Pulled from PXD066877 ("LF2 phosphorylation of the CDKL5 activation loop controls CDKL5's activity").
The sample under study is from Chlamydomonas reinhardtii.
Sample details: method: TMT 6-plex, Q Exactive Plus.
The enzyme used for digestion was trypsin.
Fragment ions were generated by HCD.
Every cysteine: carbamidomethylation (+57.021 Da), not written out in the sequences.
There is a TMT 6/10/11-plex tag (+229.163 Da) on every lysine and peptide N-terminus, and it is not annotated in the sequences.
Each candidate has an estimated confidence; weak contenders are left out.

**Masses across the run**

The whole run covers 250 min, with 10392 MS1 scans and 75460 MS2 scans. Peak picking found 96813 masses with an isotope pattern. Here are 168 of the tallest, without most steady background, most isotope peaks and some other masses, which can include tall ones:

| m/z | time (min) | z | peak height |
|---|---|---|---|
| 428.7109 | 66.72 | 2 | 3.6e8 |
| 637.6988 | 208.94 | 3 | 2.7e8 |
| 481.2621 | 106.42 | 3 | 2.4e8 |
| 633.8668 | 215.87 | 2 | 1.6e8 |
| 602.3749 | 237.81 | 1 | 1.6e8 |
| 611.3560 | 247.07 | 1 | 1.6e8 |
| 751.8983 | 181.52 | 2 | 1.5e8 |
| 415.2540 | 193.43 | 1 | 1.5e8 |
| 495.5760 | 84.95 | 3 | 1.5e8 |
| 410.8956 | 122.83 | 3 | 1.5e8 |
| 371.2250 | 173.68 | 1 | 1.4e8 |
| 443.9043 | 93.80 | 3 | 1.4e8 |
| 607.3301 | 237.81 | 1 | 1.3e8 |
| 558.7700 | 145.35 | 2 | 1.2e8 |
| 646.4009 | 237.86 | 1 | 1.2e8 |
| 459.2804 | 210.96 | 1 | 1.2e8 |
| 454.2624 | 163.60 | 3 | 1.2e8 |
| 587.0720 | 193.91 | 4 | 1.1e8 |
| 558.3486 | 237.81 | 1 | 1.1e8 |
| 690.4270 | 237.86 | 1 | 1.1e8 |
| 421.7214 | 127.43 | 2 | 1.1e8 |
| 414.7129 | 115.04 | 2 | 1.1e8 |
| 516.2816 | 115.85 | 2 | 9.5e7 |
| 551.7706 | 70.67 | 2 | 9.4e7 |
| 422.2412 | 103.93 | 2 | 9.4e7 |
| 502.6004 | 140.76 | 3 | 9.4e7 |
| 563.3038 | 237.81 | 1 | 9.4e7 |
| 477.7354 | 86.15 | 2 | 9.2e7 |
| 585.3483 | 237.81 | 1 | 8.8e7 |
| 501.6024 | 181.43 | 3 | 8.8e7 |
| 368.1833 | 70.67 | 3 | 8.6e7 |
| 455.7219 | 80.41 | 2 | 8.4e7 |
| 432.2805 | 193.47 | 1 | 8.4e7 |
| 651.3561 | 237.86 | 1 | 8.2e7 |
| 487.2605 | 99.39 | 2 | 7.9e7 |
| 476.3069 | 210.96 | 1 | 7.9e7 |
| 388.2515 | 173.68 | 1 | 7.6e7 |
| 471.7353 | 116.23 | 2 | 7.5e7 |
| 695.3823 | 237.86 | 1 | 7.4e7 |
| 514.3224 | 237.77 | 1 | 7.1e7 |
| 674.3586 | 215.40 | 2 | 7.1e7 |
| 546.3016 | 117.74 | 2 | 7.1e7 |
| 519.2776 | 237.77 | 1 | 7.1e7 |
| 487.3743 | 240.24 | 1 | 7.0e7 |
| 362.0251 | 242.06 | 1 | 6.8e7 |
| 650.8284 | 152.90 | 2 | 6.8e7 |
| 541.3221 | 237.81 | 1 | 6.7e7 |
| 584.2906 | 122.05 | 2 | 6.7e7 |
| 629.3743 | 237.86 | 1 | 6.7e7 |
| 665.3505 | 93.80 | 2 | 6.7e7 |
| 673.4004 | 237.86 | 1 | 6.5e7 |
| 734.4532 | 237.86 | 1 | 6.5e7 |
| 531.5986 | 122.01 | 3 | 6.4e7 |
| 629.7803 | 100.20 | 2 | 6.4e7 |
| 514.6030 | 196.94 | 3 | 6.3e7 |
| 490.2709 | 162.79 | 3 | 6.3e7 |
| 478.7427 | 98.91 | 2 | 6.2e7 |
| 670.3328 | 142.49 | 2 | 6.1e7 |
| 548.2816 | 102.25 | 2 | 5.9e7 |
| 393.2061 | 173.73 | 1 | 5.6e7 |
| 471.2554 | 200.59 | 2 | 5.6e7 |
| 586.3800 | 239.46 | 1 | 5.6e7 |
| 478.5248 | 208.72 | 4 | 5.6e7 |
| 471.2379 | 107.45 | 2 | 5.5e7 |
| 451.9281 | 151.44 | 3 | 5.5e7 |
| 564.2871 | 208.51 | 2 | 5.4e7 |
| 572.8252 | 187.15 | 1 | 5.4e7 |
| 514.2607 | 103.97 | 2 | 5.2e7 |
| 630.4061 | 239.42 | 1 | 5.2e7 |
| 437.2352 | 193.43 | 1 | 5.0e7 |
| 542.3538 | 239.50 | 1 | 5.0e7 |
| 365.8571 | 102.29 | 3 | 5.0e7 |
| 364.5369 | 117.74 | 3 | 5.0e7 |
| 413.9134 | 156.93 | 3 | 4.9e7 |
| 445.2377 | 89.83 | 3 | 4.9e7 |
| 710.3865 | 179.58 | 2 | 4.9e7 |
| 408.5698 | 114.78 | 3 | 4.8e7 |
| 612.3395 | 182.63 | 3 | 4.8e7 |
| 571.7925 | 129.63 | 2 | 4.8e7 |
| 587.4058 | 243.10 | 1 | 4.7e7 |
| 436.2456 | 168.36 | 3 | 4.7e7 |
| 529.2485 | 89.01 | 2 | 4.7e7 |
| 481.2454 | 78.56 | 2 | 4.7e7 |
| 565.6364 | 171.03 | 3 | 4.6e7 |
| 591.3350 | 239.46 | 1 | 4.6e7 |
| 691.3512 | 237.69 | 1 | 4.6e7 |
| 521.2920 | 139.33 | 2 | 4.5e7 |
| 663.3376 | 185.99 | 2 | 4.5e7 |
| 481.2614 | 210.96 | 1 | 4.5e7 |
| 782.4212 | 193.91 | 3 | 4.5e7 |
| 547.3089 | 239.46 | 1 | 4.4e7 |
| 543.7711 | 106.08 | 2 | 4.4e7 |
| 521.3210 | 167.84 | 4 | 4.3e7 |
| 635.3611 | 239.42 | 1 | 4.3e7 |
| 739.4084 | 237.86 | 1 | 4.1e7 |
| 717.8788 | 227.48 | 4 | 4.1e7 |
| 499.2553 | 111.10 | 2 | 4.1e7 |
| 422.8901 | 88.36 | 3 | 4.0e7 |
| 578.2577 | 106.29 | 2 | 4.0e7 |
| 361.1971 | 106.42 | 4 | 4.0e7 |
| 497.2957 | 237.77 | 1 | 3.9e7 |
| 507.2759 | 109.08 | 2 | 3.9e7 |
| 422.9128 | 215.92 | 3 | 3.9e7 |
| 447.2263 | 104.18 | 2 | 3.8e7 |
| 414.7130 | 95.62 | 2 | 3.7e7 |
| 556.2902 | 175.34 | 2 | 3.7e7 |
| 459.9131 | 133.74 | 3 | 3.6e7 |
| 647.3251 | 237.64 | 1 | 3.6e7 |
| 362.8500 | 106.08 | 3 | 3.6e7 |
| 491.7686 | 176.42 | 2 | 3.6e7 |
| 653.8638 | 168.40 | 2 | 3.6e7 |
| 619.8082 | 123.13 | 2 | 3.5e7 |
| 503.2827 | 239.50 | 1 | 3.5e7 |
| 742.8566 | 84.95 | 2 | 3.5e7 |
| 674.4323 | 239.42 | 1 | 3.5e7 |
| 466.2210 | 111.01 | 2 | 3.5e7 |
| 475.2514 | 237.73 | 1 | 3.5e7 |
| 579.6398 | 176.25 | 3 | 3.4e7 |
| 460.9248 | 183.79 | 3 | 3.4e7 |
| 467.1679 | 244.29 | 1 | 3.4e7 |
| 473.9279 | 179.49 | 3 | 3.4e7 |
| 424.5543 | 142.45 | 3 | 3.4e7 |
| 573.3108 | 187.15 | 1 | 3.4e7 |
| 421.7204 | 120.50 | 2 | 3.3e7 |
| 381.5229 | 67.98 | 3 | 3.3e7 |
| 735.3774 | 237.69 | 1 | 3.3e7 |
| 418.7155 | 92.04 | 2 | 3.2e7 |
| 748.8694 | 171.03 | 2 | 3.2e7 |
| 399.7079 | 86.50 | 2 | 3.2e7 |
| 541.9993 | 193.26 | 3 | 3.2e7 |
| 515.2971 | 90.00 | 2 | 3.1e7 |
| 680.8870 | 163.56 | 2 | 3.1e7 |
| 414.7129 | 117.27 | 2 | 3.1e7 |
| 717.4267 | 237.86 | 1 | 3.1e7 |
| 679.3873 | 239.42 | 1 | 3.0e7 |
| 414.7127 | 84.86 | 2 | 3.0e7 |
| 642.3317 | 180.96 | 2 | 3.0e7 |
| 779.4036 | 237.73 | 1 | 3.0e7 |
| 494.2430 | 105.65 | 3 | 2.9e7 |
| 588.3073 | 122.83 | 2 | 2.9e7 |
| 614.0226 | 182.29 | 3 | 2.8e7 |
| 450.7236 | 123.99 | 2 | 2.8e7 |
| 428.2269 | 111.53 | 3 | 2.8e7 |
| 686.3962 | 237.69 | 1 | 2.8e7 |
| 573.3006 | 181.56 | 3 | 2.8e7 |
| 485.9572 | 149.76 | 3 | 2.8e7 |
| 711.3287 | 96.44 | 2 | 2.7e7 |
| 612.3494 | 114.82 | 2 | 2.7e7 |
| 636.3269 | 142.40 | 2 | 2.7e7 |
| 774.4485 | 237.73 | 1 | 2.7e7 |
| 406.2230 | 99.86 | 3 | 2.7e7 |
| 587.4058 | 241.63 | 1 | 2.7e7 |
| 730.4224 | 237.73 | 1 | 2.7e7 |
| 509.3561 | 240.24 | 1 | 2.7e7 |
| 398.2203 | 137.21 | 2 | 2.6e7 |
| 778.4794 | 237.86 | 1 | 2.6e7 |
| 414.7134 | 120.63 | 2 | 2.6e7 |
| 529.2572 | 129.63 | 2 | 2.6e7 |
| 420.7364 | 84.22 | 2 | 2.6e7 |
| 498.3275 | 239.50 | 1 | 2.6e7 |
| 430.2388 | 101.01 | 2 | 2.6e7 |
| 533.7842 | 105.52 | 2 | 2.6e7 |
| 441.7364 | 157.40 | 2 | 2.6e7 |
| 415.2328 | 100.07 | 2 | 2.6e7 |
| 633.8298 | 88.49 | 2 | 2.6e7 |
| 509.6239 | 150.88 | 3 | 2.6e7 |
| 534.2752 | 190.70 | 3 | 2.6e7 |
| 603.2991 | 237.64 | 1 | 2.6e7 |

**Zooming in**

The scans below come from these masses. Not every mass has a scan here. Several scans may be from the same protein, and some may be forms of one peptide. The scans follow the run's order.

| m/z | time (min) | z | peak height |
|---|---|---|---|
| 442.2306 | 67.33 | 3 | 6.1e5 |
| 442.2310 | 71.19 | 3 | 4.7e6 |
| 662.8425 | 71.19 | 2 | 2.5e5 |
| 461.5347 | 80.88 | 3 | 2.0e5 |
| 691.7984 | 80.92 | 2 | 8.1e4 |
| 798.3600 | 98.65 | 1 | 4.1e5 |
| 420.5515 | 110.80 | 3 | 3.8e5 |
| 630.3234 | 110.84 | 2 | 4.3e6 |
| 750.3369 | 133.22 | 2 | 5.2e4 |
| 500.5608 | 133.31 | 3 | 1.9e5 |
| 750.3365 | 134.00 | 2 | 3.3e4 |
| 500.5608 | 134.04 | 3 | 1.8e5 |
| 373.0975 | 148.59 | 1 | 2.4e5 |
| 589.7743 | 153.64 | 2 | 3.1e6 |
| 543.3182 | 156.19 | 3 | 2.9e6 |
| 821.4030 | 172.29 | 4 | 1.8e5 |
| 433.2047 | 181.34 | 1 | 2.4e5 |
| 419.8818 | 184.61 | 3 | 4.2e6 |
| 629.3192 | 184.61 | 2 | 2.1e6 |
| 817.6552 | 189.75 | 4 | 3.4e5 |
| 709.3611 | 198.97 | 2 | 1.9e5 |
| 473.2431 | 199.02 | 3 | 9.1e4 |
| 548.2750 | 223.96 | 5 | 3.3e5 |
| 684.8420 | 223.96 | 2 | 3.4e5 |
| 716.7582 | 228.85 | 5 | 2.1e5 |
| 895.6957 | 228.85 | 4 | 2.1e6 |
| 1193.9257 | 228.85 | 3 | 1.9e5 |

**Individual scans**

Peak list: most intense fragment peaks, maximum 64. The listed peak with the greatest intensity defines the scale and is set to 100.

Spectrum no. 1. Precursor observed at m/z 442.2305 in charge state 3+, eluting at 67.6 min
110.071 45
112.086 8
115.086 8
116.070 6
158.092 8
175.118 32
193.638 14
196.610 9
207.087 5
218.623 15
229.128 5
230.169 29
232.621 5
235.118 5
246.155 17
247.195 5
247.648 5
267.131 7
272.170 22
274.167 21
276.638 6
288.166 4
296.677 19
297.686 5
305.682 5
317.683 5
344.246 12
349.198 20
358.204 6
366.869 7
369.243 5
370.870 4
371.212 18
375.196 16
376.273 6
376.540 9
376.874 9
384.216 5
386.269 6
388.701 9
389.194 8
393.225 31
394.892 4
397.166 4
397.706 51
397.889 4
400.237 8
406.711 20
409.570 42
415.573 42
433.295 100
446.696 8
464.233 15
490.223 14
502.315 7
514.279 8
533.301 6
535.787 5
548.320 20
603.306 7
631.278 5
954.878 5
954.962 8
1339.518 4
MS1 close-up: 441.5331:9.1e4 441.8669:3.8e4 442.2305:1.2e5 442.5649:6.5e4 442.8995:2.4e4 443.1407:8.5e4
First choice: RSHS[+79.9663]DGK [55%]; or RS[+79.9663]HSDGK [40%]
Same sequence; the site is what is uncertain.
Protein: Uncharacterized protein (CHLRE_12g508100v5, A8IK96)
Fragment annotation (top candidate): H immonium 110.071 | R-NH3 immonium 112.086 | b(1)++ 193.638 | whole tag 230.169 | b(3)-H2O++ 296.677 | b(3)++ 305.682 | y(1) 376.273 | b(1) 386.269 | b(5)-H3PO4++ 397.706 | prec-H3PO4+++ 409.570 | y(2) 433.295 | b(5)++ 446.696 | y(3) 548.320

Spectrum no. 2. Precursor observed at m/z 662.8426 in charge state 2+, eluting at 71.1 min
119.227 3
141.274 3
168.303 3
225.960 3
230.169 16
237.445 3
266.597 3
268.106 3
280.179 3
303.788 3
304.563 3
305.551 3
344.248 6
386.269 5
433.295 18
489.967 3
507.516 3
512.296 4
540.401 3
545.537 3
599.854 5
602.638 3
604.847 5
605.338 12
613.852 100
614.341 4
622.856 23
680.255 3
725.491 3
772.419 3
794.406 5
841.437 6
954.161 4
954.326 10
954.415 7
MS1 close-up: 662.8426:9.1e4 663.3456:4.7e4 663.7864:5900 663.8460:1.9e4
First choice: RS[+79.9663]HSDGK [75%]; or RSHS[+79.9663]DGK [15%]
Same sequence; the site is what is uncertain.
Protein: Uncharacterized protein (CHLRE_12g508100v5, A8IK96)
Fragment annotation (top candidate): whole tag 230.169 | b(1) 386.269 | y(2) 433.295 | prec-H3PO4++ 613.852 | y(5) 772.419 | b(5)-H3PO4 794.406 | y(6)-H3PO4 841.437

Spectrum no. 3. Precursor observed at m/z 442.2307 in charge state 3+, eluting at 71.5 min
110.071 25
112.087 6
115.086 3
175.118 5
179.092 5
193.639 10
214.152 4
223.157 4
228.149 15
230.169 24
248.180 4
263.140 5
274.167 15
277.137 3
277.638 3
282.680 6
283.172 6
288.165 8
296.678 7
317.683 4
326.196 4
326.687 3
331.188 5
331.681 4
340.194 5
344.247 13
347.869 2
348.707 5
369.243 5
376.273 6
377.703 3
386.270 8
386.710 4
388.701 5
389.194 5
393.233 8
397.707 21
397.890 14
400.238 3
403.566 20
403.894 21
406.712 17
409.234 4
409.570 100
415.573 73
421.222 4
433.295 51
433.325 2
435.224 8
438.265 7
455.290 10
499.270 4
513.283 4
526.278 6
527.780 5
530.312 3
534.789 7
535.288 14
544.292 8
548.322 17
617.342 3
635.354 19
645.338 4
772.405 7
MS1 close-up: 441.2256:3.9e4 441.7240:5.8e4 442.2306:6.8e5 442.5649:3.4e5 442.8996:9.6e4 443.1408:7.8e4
First choice: RS[+79.9663]HSDGK [99%]
Protein: Uncharacterized protein (CHLRE_12g508100v5, A8IK96)
Fragment annotation: H immonium 110.071 | R-NH3 immonium 112.087 | b(1)++ 193.639 | b(2)-H3PO4++ 228.149 | whole tag 230.169 | b(2)++ 277.137 | b(3)-H3PO4++ 296.678 | b(4)-H3PO4++ 340.194 | y(1) 376.273 | y(5)-H2O++ 377.703 | b(1) 386.270 | y(5)++ 386.710 | b(5)-H3PO4++ 397.707 | prec-H3PO4+++ 409.570 | y(6)-H3PO4++ 421.222 | y(2) 433.295 | b(2)-H3PO4 455.290 | y(3)-H2O 530.312 | y(3) 548.322 | y(4)-H2O 617.342 | y(4) 635.354 | y(5) 772.405

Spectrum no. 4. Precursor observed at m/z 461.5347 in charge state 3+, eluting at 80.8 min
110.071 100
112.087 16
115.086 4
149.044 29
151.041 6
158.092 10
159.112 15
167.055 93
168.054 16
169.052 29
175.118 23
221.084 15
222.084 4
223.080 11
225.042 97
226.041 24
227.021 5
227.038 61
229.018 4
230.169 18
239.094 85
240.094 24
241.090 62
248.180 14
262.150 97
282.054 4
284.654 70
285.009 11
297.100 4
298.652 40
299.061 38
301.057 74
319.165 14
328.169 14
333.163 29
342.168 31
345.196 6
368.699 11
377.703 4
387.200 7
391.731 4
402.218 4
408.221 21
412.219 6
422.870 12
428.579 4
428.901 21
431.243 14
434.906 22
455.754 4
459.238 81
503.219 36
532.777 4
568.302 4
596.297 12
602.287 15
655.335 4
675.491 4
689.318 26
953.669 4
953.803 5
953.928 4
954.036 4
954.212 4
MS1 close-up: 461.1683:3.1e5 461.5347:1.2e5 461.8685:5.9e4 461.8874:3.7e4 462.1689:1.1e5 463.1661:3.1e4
First choice: DGGHSVGS[+79.9663]DSR [98%]
Protein: Uncharacterized protein (CHLRE_12g508100v5, A8IK96)
Fragment annotation: H immonium 110.071 | R-NH3 immonium 112.087 | y(1)-NH3 158.092 | y(1) 175.118 | whole tag 230.169 | y(2) 262.150 | b(4)++ 298.652 | b(5)-H2O++ 333.163 | b(5)++ 342.168 | b(1) 345.196 | b(2) 402.218 | a(3) 431.243 | b(3) 459.238 | y(5)-H3PO4 503.219 | a(4) 568.302 | b(4) 596.297 | y(6)-H3PO4 602.287 | y(7)-H3PO4 689.318

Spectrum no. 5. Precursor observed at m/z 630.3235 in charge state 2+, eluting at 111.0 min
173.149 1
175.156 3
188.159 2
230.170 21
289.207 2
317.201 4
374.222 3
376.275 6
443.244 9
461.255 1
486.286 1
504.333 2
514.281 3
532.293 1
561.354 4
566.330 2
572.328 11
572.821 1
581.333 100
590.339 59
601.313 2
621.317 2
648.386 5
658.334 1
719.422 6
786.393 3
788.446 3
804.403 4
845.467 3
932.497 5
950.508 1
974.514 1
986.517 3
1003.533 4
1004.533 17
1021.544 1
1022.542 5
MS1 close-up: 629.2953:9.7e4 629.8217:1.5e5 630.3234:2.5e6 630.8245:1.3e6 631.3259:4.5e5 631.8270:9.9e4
First choice: SGS[+79.9663]ASGQK [85%]; or SGSAS[+79.9663]GQK [10%]
Same sequence; the site is what is uncertain.
Protein: EF-hand domain-containing protein (CHLRE_17g718900v5, A0A2K3CQ62)
Fragment annotation (top candidate): whole tag 230.170 | a(1) 289.207 | b(1) 317.201 | b(2) 374.222 | y(1) 376.275 | b(3)-H3PO4 443.244 | y(2) 504.333 | b(4)-H3PO4 514.281 | y(3) 561.354 | prec-H3PO4++ 581.333 | b(5)-H3PO4 601.313 | prec-H2O++ 621.317 | y(4) 648.386 | b(6)-H3PO4 658.334 | y(5) 719.422 | b(7)-H3PO4 786.393 | y(6)-H3PO4 788.446 | y(7)-H3PO4 845.467

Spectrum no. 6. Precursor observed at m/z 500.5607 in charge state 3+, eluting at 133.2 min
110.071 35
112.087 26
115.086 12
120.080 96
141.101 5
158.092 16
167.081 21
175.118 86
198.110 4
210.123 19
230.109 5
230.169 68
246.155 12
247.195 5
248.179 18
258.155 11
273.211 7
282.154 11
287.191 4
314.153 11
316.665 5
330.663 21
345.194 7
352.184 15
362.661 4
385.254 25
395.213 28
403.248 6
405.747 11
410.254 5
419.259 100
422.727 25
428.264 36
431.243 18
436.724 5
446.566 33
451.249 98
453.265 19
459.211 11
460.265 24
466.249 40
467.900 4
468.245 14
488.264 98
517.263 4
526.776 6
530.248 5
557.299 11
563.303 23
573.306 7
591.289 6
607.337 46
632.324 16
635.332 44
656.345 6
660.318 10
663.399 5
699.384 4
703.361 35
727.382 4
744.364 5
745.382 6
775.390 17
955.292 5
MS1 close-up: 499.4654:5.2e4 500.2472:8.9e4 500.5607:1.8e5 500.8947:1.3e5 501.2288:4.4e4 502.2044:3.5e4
First choice: GGSGFAS[+79.9663]PAHM[+15.9949]R [99%]
Protein: EF-hand domain-containing protein (CHLRE_17g718900v5, A0A2K3CQ62)
Fragment annotation: H immonium 110.071 | R-NH3 immonium 112.087 | F immonium 120.080 | y(1)-NH3 158.092 | y(1) 175.118 | y(3)-CH4SO++ 198.110 | y(3)++ 230.109 | whole tag 230.169 | y(2)-CH4SO 258.155 | y(5)-CH4SO++ 282.154 | b(1) 287.191 | y(5)++ 314.153 | y(3)-CH4SO 395.213 | a(3) 403.248 | b(3) 431.243 | y(3) 459.211 | y(4)-CH4SO 466.249 | prec-H3PO4+++ 467.900 | b(4) 488.264 | y(4) 530.248 | y(5)-CH4SO 563.303 | a(5) 607.337 | b(5) 635.332 | b(7)-H3PO4 775.390

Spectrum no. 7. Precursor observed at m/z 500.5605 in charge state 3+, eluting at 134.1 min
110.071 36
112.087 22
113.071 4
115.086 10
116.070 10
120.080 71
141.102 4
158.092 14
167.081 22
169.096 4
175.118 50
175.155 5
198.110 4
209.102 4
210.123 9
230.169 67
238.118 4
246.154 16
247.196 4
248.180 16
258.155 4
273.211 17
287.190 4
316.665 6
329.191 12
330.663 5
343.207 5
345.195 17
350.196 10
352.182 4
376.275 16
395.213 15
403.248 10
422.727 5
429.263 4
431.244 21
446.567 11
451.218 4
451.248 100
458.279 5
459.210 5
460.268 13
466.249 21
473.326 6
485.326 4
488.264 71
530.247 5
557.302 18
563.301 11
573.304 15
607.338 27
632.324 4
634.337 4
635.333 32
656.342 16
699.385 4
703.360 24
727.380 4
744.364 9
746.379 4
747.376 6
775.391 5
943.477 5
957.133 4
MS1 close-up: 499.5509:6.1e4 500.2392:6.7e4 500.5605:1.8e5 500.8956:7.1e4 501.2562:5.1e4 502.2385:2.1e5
The same precursor as scan 6. The peaks in common include scan 6's b(1), b(3), b(4), b(5), y(1), y(3) and y(4).
First choice: GGSGFAS[+79.9663]PAHM[+15.9949]R [99%]
Protein: EF-hand domain-containing protein (CHLRE_17g718900v5, A0A2K3CQ62)
Fragment annotation: H immonium 110.071 | R-NH3 immonium 112.087 | F immonium 120.080 | y(1)-NH3 158.092 | y(1) 175.118 | whole tag 230.169 | y(2)-CH4SO 258.155 | b(1) 287.190 | y(3)-CH4SO 395.213 | a(3) 403.248 | b(3) 431.244 | y(3) 459.210 | a(4) 460.268 | y(4)-CH4SO 466.249 | b(4) 488.264 | y(4) 530.247 | y(5)-CH4SO 563.301 | a(5) 607.338 | b(5) 635.333 | b(7)-H3PO4 775.391 | b(9)-H3PO4 943.477

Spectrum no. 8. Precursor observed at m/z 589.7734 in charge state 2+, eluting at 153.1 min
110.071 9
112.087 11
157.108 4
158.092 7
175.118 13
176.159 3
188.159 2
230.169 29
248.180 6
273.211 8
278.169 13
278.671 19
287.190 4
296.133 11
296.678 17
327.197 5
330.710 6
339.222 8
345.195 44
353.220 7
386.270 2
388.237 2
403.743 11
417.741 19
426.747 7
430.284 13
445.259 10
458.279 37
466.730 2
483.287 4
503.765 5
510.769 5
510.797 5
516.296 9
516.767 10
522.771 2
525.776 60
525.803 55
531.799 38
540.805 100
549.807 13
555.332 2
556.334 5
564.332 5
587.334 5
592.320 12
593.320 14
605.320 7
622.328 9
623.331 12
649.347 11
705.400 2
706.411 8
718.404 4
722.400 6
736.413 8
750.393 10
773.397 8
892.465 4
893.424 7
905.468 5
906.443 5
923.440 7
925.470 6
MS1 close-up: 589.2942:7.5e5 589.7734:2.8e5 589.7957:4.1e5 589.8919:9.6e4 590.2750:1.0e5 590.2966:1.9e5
First choice: GTGFGTSS[+79.9663]R [65%]; or GTGFGTS[+79.9663]SR [25%]
Same sequence; the site is what is uncertain.
Protein: Uncharacterized protein (CHLRE_12g508100v5, A8IK96)
Fragment annotation (top candidate): R-NH3 immonium 112.087 | y(1)-H2O 157.108 | y(1)-NH3 158.092 | y(1) 175.118 | whole tag 230.169 | b(1) 287.190 | b(2) 388.237 | b(3) 445.259 | a(4) 564.332 | b(4) 592.320 | b(5) 649.347 | a(6) 722.400 | b(6) 750.393 | b(8)-H3PO4 906.443

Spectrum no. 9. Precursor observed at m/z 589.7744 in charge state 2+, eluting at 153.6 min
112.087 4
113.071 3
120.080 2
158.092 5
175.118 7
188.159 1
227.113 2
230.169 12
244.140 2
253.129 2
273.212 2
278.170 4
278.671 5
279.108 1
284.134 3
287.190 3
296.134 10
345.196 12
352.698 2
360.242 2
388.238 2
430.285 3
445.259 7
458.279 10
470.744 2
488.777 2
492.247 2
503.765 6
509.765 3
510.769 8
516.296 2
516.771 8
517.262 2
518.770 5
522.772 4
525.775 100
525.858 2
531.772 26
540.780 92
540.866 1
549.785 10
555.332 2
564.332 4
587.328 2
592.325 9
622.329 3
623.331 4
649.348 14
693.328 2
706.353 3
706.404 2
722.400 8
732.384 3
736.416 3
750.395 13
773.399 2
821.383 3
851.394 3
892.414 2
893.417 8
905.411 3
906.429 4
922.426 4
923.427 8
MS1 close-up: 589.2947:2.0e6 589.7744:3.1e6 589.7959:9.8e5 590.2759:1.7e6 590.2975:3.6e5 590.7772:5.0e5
First choice: GTGFGTSS[+79.9663]R [90%]; or GTGFGTS[+79.9663]SR [5%]
Same sequence; the site is what is uncertain.
Protein: Uncharacterized protein (CHLRE_12g508100v5, A8IK96)
Fragment annotation (top candidate): R-NH3 immonium 112.087 | F immonium 120.080 | y(1)-NH3 158.092 | y(1) 175.118 | whole tag 230.169 | y(2)-H3PO4 244.140 | b(1) 287.190 | a(2) 360.242 | b(2) 388.238 | b(3) 445.259 | prec-H3PO4++ 540.780 | a(4) 564.332 | b(4) 592.325 | b(5) 649.348 | y(7)-H3PO4 693.328 | a(6) 722.400 | b(6)-H2O 732.384 | b(6) 750.395

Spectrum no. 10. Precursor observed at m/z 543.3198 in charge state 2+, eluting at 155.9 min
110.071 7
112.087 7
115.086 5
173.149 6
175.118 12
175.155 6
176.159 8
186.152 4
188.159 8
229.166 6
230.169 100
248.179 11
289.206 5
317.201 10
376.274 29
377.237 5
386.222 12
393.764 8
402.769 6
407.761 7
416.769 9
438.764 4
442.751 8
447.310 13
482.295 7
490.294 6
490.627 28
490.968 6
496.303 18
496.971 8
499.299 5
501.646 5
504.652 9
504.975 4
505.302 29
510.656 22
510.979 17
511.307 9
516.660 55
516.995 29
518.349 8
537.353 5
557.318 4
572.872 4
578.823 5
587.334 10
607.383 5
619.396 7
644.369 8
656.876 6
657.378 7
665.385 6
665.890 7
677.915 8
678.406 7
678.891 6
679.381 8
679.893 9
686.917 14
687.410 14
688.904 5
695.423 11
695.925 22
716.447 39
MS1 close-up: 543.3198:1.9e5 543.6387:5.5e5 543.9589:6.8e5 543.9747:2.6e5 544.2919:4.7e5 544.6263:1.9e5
First choice: unassigned

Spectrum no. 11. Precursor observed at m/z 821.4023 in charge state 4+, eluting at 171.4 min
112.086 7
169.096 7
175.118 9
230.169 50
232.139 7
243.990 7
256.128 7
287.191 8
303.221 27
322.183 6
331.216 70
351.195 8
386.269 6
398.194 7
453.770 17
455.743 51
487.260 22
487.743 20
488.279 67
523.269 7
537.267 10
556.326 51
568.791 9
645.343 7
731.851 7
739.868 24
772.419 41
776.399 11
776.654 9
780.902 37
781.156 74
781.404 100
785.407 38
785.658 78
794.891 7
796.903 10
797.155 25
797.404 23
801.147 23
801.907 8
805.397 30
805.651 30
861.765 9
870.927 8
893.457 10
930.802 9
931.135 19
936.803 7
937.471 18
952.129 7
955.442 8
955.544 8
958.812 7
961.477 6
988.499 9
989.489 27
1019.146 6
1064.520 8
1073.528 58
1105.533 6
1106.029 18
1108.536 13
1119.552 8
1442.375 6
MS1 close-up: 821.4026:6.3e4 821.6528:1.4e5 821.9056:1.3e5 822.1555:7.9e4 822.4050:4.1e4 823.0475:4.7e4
First choice: TPGAPPRS[+79.9663]PAGTAAAGAPASSPEPSM[+15.9949]RPGTGR [90%]
Protein: EF-hand domain-containing protein (CHLRE_03g197500v5, A0A2K3DYQ5)
Fragment annotation: R-NH3 immonium 112.086 | y(1) 175.118 | whole tag 230.169 | y(2) 232.139 | int(PAS) 256.128 | a(1) 303.221 | y(6)++ 322.183 | b(1) 331.216 | b(7)++ 453.770 | y(9)-CH4SO++ 455.743 | y(5) 487.260 | y(9)++ 487.743 | b(8)-H3PO4++ 488.279 | b(8)++ 537.267 | b(4) 556.326 | prec-H3PO4++++ 796.903 | prec-H3PO4++++ M+1 797.155 | prec-H3PO4++++ M+2 797.404 | prec-CH4SO++++ 805.397 | prec-CH4SO++++ M+1 805.651 | b(17)++ 870.927 | b(20)-H2O++ 989.489 | b(8) 1073.528 | y(24)++ 1105.533

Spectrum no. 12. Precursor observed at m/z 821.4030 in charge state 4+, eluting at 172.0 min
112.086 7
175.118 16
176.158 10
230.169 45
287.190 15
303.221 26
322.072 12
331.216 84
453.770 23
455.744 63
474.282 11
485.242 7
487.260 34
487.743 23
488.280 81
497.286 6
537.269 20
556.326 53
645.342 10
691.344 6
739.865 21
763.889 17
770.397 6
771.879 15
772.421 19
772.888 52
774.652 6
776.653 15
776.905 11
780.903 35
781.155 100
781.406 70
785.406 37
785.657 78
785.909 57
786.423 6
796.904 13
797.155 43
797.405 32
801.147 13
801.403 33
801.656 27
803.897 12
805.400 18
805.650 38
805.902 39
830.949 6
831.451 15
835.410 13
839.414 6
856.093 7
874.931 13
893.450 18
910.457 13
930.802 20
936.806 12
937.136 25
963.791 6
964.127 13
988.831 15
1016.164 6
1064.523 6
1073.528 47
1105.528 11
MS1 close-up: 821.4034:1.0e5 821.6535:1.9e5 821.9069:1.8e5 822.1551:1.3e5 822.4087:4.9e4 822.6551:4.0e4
The same precursor as scan 11. Recurring here: scan 11's b(4), b(7)++, b(8), b(8)++, y(1), y(5), y(9)++ and y(24)++.
First choice: TPGAPPRS[+79.9663]PAGTAAAGAPASSPEPSM[+15.9949]RPGTGR [90%]
Protein: EF-hand domain-containing protein (CHLRE_03g197500v5, A0A2K3DYQ5)
Fragment annotation: R-NH3 immonium 112.086 | y(1) 175.118 | whole tag 230.169 | a(1) 303.221 | b(1) 331.216 | b(7)++ 453.770 | y(9)-CH4SO++ 455.744 | y(5) 487.260 | y(9)++ 487.743 | b(8)-H3PO4++ 488.280 | b(8)++ 537.269 | b(4) 556.326 | b(12)-H2O++ 691.344 | b(16)-H3PO4++ 786.423 | prec-H3PO4++++ 796.904 | prec-H3PO4++++ M+1 797.155 | prec-H3PO4++++ M+2 797.405 | prec-CH4SO++++ 805.400 | prec-CH4SO++++ M+1 805.650 | prec-CH4SO++++ M+2 805.902 | b(16)++ 835.410 | b(18)-H2O++ 910.457 | b(8) 1073.528 | y(24)++ 1105.528

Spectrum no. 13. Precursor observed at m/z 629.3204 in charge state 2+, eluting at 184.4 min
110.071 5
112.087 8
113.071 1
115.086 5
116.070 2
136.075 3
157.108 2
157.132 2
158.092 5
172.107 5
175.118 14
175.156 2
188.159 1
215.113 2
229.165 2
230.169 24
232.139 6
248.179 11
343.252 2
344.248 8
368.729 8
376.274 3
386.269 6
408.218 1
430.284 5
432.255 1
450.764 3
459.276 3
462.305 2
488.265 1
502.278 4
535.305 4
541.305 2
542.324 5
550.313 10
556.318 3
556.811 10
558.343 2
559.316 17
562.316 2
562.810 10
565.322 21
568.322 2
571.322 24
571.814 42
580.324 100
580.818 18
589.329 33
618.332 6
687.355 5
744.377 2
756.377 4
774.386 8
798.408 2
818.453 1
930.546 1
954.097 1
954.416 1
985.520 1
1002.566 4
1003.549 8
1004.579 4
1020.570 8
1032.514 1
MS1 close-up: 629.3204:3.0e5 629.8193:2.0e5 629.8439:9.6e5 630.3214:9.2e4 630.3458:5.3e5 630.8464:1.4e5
First choice: RSS[+79.9663]WSIGR [90%]; or RS[+79.9663]SWSIGR [10%]
Same sequence; the site is what is uncertain.
Protein: Uncharacterized protein (CHLRE_12g508100v5, A8IK96)
Fragment annotation (top candidate): R-NH3 immonium 112.087 | y(1)-H2O 157.108 | y(1)-NH3 158.092 | y(1) 175.118 | y(2)-NH3 215.113 | whole tag 230.169 | y(2) 232.139 | b(1) 386.269 | b(5)-H3PO4++ 408.218 | y(4) 432.255 | b(3)-H3PO4 542.324 | prec-H3PO4++ 580.324 | y(5) 618.332 | y(6)-H3PO4 687.355 | y(7)-H3PO4 774.386

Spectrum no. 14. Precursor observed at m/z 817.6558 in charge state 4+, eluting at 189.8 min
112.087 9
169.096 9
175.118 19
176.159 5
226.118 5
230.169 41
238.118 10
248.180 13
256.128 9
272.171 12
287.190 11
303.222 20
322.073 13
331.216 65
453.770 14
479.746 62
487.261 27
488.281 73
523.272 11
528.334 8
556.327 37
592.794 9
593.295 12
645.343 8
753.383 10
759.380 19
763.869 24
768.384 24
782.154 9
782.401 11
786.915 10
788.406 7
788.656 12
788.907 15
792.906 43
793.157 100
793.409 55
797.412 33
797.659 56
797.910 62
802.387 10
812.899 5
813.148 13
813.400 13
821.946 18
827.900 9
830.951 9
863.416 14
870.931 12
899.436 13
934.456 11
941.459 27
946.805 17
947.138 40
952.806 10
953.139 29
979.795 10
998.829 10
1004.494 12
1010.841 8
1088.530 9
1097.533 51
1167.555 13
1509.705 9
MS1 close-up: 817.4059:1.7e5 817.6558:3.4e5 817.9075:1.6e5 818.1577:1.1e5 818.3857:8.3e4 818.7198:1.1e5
First choice: TPGAPPRS[+79.9663]PAGTAAAGAPASSPEPSMRPGTGR as its M+1 isotope [90%]
Protein: EF-hand domain-containing protein (CHLRE_03g197500v5, A0A2K3DYQ5)
Fragment annotation: R-NH3 immonium 112.087 | int(AP) 169.096 | y(1) 175.118 | int(PGA) 226.118 | whole tag 230.169 | int(PAS-H2O) 238.118 | int(PAS) 256.128 | a(1) 303.222 | b(1) 331.216 | b(7)++ 453.770 | y(9)++ 479.746 | y(5) 487.261 | b(8)-H3PO4++ 488.281 | a(4) 528.334 | b(4) 556.327 | y(11)++ 592.794 | y(11)++ M+1 593.295 | y(15)++ 763.869 | prec-H3PO4++++ 792.906 | prec-H3PO4++++ M+1 793.157 | prec-H3PO4++++ M+2 793.409 | prec-H2O++++ 812.899 | prec-NH3++++ 813.148 | prec-NH3++++ M+1 813.400 | b(17)-H3PO4++ 821.946 | y(17)++ 827.900 | y(18)++ 863.416 | b(17)++ 870.931 | y(20)++ 934.456 | y(9)-NH3 941.459 | y(24)-H2O++ 1088.530 | y(24)++ 1097.533 | y(11)-NH3 1167.555 | y(15)-NH3 1509.705

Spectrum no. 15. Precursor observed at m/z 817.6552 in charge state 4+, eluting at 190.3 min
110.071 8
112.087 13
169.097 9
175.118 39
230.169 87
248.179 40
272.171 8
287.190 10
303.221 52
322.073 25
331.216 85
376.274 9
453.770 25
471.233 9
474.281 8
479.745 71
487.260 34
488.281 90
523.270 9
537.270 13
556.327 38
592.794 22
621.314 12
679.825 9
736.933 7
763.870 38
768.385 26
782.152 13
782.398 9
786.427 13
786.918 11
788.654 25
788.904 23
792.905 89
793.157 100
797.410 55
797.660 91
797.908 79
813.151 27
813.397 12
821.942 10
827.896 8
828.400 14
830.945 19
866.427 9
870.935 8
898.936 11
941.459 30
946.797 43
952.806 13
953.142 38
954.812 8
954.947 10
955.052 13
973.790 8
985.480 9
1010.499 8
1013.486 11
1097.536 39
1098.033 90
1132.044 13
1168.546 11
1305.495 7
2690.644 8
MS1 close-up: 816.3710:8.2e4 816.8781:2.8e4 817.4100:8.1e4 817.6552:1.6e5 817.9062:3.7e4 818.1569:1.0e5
First choice: TPGAPPRS[+79.9663]PAGTAAAGAPASSPEPSMRPGTGR as its M+1 isotope [90%]
Protein: EF-hand domain-containing protein (CHLRE_03g197500v5, A0A2K3DYQ5)
Fragment annotation: R-NH3 immonium 112.087 | int(AP) 169.097 | y(1) 175.118 | whole tag 230.169 | a(1) 303.221 | b(1) 331.216 | b(7)++ 453.770 | y(9)-NH3++ 471.233 | y(9)++ 479.745 | y(5) 487.260 | b(8)-H3PO4++ 488.281 | b(8)++ 537.270 | b(4) 556.327 | y(11)++ 592.794 | b(10)++ 621.314 | y(13)++ 679.825 | y(15)++ 763.870 | b(16)-H3PO4++ 786.427 | prec-H3PO4++++ 792.905 | prec-H3PO4++++ M+1 793.157 | prec-NH3++++ 813.151 | prec-NH3++++ M+1 813.397 | b(17)-H3PO4++ 821.942 | y(17)++ 827.896 | y(17)++ M+1 828.400 | b(17)++ 870.935 | y(19)++ 898.936 | y(9)-NH3 941.459 | y(22)++ 1013.486 | y(24)++ 1097.536 | y(24)++ M+1 1098.033 | y(25)-H3PO4++ 1132.044

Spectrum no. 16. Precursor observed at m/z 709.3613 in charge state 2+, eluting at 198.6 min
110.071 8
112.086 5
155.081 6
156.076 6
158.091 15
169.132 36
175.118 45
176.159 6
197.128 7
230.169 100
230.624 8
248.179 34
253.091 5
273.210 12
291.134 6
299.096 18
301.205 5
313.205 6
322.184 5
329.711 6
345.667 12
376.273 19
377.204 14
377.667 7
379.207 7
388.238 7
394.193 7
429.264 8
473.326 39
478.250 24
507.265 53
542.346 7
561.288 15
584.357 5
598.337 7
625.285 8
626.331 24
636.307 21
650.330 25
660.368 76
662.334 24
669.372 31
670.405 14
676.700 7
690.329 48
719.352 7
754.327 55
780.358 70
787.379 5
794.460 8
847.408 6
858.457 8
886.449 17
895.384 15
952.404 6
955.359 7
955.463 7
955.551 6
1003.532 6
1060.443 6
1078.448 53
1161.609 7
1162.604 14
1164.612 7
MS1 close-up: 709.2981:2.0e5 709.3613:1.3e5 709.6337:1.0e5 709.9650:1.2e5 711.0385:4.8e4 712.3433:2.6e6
First choice: SAFDS[+79.9663]QPK [99%]
Protein: Protein kinase domain-containing protein (CHLRE_10g466350v5, A0A2K3DC99)
Fragment annotation: whole tag 230.169 | y(1) 376.273 | b(2) 388.238 | y(2) 473.326 | y(3)-NH3 584.357 | b(4) 650.330 | prec-H3PO4++ 660.368 | y(4)-H3PO4 670.405 | b(5)-H3PO4 719.352 | b(6)-H3PO4 847.408 | y(7)-H3PO4 1003.532

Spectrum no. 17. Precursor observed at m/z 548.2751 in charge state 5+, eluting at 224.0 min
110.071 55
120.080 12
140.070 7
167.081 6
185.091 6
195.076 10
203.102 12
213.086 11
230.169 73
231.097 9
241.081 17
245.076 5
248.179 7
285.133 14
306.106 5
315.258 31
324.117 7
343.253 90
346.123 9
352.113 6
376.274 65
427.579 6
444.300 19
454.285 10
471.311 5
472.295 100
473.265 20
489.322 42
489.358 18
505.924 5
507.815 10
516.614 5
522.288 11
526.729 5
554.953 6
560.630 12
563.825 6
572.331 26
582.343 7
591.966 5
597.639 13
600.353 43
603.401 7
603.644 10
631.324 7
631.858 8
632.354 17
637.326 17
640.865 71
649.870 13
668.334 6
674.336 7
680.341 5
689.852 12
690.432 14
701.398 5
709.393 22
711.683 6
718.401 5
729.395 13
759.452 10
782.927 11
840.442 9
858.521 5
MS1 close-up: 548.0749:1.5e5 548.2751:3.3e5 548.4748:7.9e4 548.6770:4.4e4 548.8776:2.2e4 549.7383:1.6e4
First choice: LEQETEDFHHERVS[+79.9663]SNLK as its M+1 isotope [95%]
Protein: Uncharacterized protein (CHLRE_02g108450v5, A8I3Q0)
Fragment annotation: H immonium 110.071 | F immonium 120.080 | int(ET-CO) 203.102 | int(ET-H2O) 213.086 | whole tag 230.169 | int(ET) 231.097 | int(ED) 245.076 | int(FH) 285.133 | a(1) 315.258 | b(1) 343.253 | int(TED) 346.123 | y(1) 376.274 | a(2) 444.300 | b(2)-H2O 454.285 | b(2) 472.295 | y(2) 489.358 | y(10)+++ 505.924 | y(7)-H3PO4++ 507.815 | y(8)-H3PO4++ 572.331 | b(3)-H2O 582.343 | b(3) 600.353 | y(3) 603.401 | y(9)-H3PO4++ 640.865 | y(9)++ 689.852 | y(4) 690.432 | a(4) 701.398 | y(10)-H3PO4++ 709.393 | b(4) 729.395 | y(5)-H3PO4 759.452 | y(11)-H3PO4++ 782.927 | y(12)-H3PO4++ 840.442 | y(6)-H3PO4 858.521

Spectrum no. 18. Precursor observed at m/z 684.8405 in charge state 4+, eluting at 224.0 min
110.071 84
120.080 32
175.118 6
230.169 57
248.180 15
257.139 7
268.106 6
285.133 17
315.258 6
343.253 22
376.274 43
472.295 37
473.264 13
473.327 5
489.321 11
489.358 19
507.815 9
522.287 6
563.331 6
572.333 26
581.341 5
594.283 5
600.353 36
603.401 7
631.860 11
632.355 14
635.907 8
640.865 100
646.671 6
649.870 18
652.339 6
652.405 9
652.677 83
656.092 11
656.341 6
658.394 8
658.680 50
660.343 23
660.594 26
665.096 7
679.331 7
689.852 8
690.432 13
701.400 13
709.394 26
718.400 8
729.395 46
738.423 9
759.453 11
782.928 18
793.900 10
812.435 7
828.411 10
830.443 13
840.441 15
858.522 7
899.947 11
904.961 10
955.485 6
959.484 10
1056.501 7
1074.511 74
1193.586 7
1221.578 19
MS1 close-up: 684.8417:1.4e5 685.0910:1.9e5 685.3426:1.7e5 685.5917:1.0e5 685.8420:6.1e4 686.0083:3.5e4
First choice: LEQETEDFHHERVS[+79.9663]SNLK [95%]
Protein: Uncharacterized protein (CHLRE_02g108450v5, A8I3Q0)
Fragment annotation: H immonium 110.071 | F immonium 120.080 | whole tag 230.169 | int(FH-CO) 257.139 | int(FH) 285.133 | a(1) 315.258 | b(1) 343.253 | y(1) 376.274 | b(2) 472.295 | y(2) 489.358 | y(7)-H3PO4++ 507.815 | y(8)-H3PO4++ 572.333 | b(12)+++ 594.283 | b(3) 600.353 | y(3) 603.401 | y(9)-H3PO4++ 640.865 | prec-H3PO4++++ 660.343 | prec-H3PO4++++ M+1 660.594 | y(9)++ 689.852 | y(4) 690.432 | a(4) 701.400 | y(10)-H3PO4++ 709.394 | b(4) 729.395 | y(5)-H3PO4 759.453 | y(11)-H3PO4++ 782.928 | b(5)-H2O 812.435 | b(5) 830.443 | y(12)-H3PO4++ 840.441 | y(6)-H3PO4 858.522 | y(13)-H3PO4++ 904.961 | y(14)-H3PO4++ 955.485 | b(6) 959.484 | b(7)-H2O 1056.501 | b(7) 1074.511 | a(8) 1193.586 | b(8) 1221.578

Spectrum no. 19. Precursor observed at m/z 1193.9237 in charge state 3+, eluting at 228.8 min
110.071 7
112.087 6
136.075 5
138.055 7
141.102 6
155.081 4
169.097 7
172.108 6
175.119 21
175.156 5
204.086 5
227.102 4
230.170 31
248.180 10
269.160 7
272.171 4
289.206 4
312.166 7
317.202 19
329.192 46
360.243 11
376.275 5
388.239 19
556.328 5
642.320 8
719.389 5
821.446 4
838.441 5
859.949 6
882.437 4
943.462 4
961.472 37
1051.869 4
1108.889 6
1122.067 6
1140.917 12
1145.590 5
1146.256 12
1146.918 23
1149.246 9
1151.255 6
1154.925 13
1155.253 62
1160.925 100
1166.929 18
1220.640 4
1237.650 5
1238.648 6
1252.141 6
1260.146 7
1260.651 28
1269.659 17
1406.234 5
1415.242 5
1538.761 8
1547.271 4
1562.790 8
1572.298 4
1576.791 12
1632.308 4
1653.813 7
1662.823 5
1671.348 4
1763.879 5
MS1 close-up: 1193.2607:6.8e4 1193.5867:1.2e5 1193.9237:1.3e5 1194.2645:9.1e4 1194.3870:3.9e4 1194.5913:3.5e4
First choice: SAPAYTFGGRPGS[+79.9663]TRPPLGPGPADYGVPSEPGR as its M+2 isotope [50%]; or SAPAYTFGGRPGST[+79.9663]RPPLGPGPADYGVPSEPGR as its M+2 isotope [35%]
Same sequence; the site is what is uncertain.
Protein: Uncharacterized protein (CHLRE_12g508100v5, A8IK96)
Fragment annotation (top candidate): R-NH3 immonium 112.087 | Y immonium 136.075 | y(1) 175.119 | whole tag 230.170 | a(1) 289.206 | y(3)-NH3 312.166 | b(1) 317.202 | y(3) 329.192 | a(2) 360.243 | b(2) 388.239 | b(4) 556.328 | y(6) 642.320 | b(5) 719.389 | y(9)-H2O 943.462 | y(9) 961.472 | y(23)-H3PO4++ 1122.067 | b(10) 1237.650 | b(10) M+1 1238.648 | b(24)-H3PO4++ 1260.146 | b(24)-H3PO4++ M+1 1260.651

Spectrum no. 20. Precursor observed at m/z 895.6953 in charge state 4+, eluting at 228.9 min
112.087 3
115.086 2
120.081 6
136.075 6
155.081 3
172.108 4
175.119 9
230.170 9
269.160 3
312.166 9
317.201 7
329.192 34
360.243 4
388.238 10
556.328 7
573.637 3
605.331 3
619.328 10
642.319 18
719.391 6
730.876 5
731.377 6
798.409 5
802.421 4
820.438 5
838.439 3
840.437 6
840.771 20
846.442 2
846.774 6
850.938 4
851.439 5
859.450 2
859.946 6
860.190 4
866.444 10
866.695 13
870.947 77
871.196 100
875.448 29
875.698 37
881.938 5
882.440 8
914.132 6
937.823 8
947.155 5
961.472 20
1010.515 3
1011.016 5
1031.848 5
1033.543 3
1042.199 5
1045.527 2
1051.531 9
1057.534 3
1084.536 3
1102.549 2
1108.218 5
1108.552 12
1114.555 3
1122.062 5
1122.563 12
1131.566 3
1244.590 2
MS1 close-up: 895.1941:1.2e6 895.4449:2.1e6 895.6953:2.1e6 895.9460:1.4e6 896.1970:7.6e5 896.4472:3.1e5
First choice: SAPAYTFGGRPGS[+79.9663]TRPPLGPGPADYGVPSEPGR as its M+2 isotope [85%]
Protein: Uncharacterized protein (CHLRE_12g508100v5, A8IK96)
Fragment annotation: R-NH3 immonium 112.087 | F immonium 120.081 | Y immonium 136.075 | y(1) 175.119 | whole tag 230.170 | y(3)-NH3 312.166 | b(1) 317.201 | y(3) 329.192 | a(2) 360.243 | b(2) 388.238 | b(4) 556.328 | b(10)++ 619.328 | y(6) 642.319 | b(5) 719.391 | b(13)-H3PO4++ 730.876 | b(13)-H3PO4++ M+1 731.377 | y(8) 798.409 | b(6)-H2O 802.421 | b(6) 820.438 | b(15)-H3PO4++ 859.450 | b(15)-H3PO4++ M+1 859.946 | y(18)++ 881.938 | y(18)++ M+1 882.440 | y(9) 961.472 | y(20)++ 1010.515 | y(20)++ M+1 1011.016 | y(23)-H3PO4++ 1122.062 | y(23)-H3PO4++ M+1 1122.563 | y(12) 1244.590

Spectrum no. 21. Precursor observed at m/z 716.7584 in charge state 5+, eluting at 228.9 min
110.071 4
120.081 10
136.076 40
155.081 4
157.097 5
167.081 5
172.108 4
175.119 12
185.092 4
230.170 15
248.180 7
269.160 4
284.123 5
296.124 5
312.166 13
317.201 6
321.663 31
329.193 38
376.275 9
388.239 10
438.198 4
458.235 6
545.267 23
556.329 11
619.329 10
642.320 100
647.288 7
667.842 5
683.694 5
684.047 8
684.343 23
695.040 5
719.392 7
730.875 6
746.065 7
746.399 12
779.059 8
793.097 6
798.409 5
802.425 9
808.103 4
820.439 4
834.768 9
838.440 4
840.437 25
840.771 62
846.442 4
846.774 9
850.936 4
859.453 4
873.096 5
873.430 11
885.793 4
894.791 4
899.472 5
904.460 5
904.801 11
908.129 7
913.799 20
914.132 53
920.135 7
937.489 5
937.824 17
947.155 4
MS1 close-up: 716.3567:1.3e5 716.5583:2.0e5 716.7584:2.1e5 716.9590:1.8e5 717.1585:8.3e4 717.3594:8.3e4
First choice: SAPAYTFGGRPGS[+79.9663]TRPPLGPGPADYGVPSEPGR as its M+2 isotope [75%]; or SAPAYTFGGRPGST[+79.9663]RPPLGPGPADYGVPSEPGR as its M+2 isotope [20%]
Same sequence; the site is what is uncertain.
Protein: Uncharacterized protein (CHLRE_12g508100v5, A8IK96)
Fragment annotation (top candidate): F immonium 120.081 | Y immonium 136.076 | int(PG) 155.081 | int(GV) 157.097 | int(PS-H2O) 167.081 | y(1) 175.119 | int(PS) 185.092 | whole tag 230.170 | int(PAD) 284.123 | y(3)-NH3 312.166 | b(1) 317.201 | y(6)++ 321.663 | y(3) 329.193 | b(2) 388.239 | int(PGPAD) 438.198 | y(4) 458.235 | y(5) 545.267 | b(4) 556.329 | b(10)++ 619.329 | y(6) 642.320 | b(5) 719.392 | b(13)-H3PO4++ 730.875 | y(8) 798.409 | b(6)-H2O 802.425 | b(6) 820.439 | b(15)-H3PO4++ 859.453 | b(24)+++ 873.096 | y(18)-NH3++ 873.430

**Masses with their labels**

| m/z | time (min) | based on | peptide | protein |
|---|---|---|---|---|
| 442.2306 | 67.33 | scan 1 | RSHS[+79.9663]DGK (site uncertain) | Uncharacterized protein (A8IK96) |
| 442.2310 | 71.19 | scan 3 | RS[+79.9663]HSDGK | Uncharacterized protein (A8IK96) |
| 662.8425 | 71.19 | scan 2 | RS[+79.9663]HSDGK (site uncertain) | Uncharacterized protein (A8IK96) |
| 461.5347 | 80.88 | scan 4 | DGGHSVGS[+79.9663]DSR | Uncharacterized protein (A8IK96) |
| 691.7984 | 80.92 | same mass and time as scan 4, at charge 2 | DGGHSVGS[+79.9663]DSR | Uncharacterized protein (A8IK96) |
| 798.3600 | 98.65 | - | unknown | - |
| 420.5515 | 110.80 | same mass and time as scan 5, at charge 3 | SGS[+79.9663]ASGQK (site uncertain) | EF-hand domain-containing protein (A0A2K3CQ62) |
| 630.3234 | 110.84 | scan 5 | SGS[+79.9663]ASGQK (site uncertain) | EF-hand domain-containing protein (A0A2K3CQ62) |
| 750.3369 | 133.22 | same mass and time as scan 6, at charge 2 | GGSGFAS[+79.9663]PAHM[+15.9949]R | EF-hand domain-containing protein (A0A2K3CQ62) |
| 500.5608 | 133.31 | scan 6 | GGSGFAS[+79.9663]PAHM[+15.9949]R | EF-hand domain-containing protein (A0A2K3CQ62) |
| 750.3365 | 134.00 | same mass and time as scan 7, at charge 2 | GGSGFAS[+79.9663]PAHM[+15.9949]R | EF-hand domain-containing protein (A0A2K3CQ62) |
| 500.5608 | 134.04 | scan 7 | GGSGFAS[+79.9663]PAHM[+15.9949]R | EF-hand domain-containing protein (A0A2K3CQ62) |
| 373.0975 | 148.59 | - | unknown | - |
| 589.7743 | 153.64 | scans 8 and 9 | GTGFGTSS[+79.9663]R (site uncertain) | Uncharacterized protein (A8IK96) |
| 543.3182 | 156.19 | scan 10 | unknown | - |
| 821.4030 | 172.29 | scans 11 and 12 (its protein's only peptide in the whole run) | TPGAPPRS[+79.9663]PAGTAAAGAPASSPEPSM[+15.9949]RPGTGR | EF-hand domain-containing protein (A0A2K3DYQ5) (rests on one peptide) |
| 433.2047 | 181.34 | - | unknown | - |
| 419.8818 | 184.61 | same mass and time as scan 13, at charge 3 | RSS[+79.9663]WSIGR (site uncertain) | Uncharacterized protein (A8IK96) |
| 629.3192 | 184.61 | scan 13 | RSS[+79.9663]WSIGR (site uncertain) | Uncharacterized protein (A8IK96) |
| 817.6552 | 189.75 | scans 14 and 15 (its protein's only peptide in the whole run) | TPGAPPRS[+79.9663]PAGTAAAGAPASSPEPSMRPGTGR as its M+1 isotope | EF-hand domain-containing protein (A0A2K3DYQ5) (rests on one peptide) |
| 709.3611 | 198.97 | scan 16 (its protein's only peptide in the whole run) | SAFDS[+79.9663]QPK | Protein kinase domain-containing protein (A0A2K3DC99) (rests on one peptide) |
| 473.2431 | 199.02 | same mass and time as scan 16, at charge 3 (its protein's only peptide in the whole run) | SAFDS[+79.9663]QPK | Protein kinase domain-containing protein (A0A2K3DC99) (rests on one peptide) |
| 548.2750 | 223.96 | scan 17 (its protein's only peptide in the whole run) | LEQETEDFHHERVS[+79.9663]SNLK as its M+1 isotope | Uncharacterized protein (A8I3Q0) (rests on one peptide) |
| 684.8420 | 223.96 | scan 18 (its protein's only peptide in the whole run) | LEQETEDFHHERVS[+79.9663]SNLK | Uncharacterized protein (A8I3Q0) (rests on one peptide) |
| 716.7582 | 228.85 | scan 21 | SAPAYTFGGRPGS[+79.9663]TRPPLGPGPADYGVPSEPGR as its M+2 isotope (site uncertain) | Uncharacterized protein (A8IK96) |
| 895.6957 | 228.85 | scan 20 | SAPAYTFGGRPGS[+79.9663]TRPPLGPGPADYGVPSEPGR as its M+2 isotope | Uncharacterized protein (A8IK96) |
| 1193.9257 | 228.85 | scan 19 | SAPAYTFGGRPGS[+79.9663]TRPPLGPGPADYGVPSEPGR as its M+2 isotope (site uncertain) | Uncharacterized protein (A8IK96) |

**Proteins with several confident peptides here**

- Scans 1, 2, 3, 4, 8, 9, 13, 19, 20 and 21: 5 peptides of Uncharacterized protein (CHLRE_12g508100v5, A8IK96). These scans cover residues 53-61, 186-192, 224-231 and 259-302 of its 463 residues.
- Scans 5, 6 and 7: 2 peptides of EF-hand domain-containing protein (CHLRE_17g718900v5, A0A2K3CQ62). These scans cover residues 329-340 and 388-395 of its 1155 residues.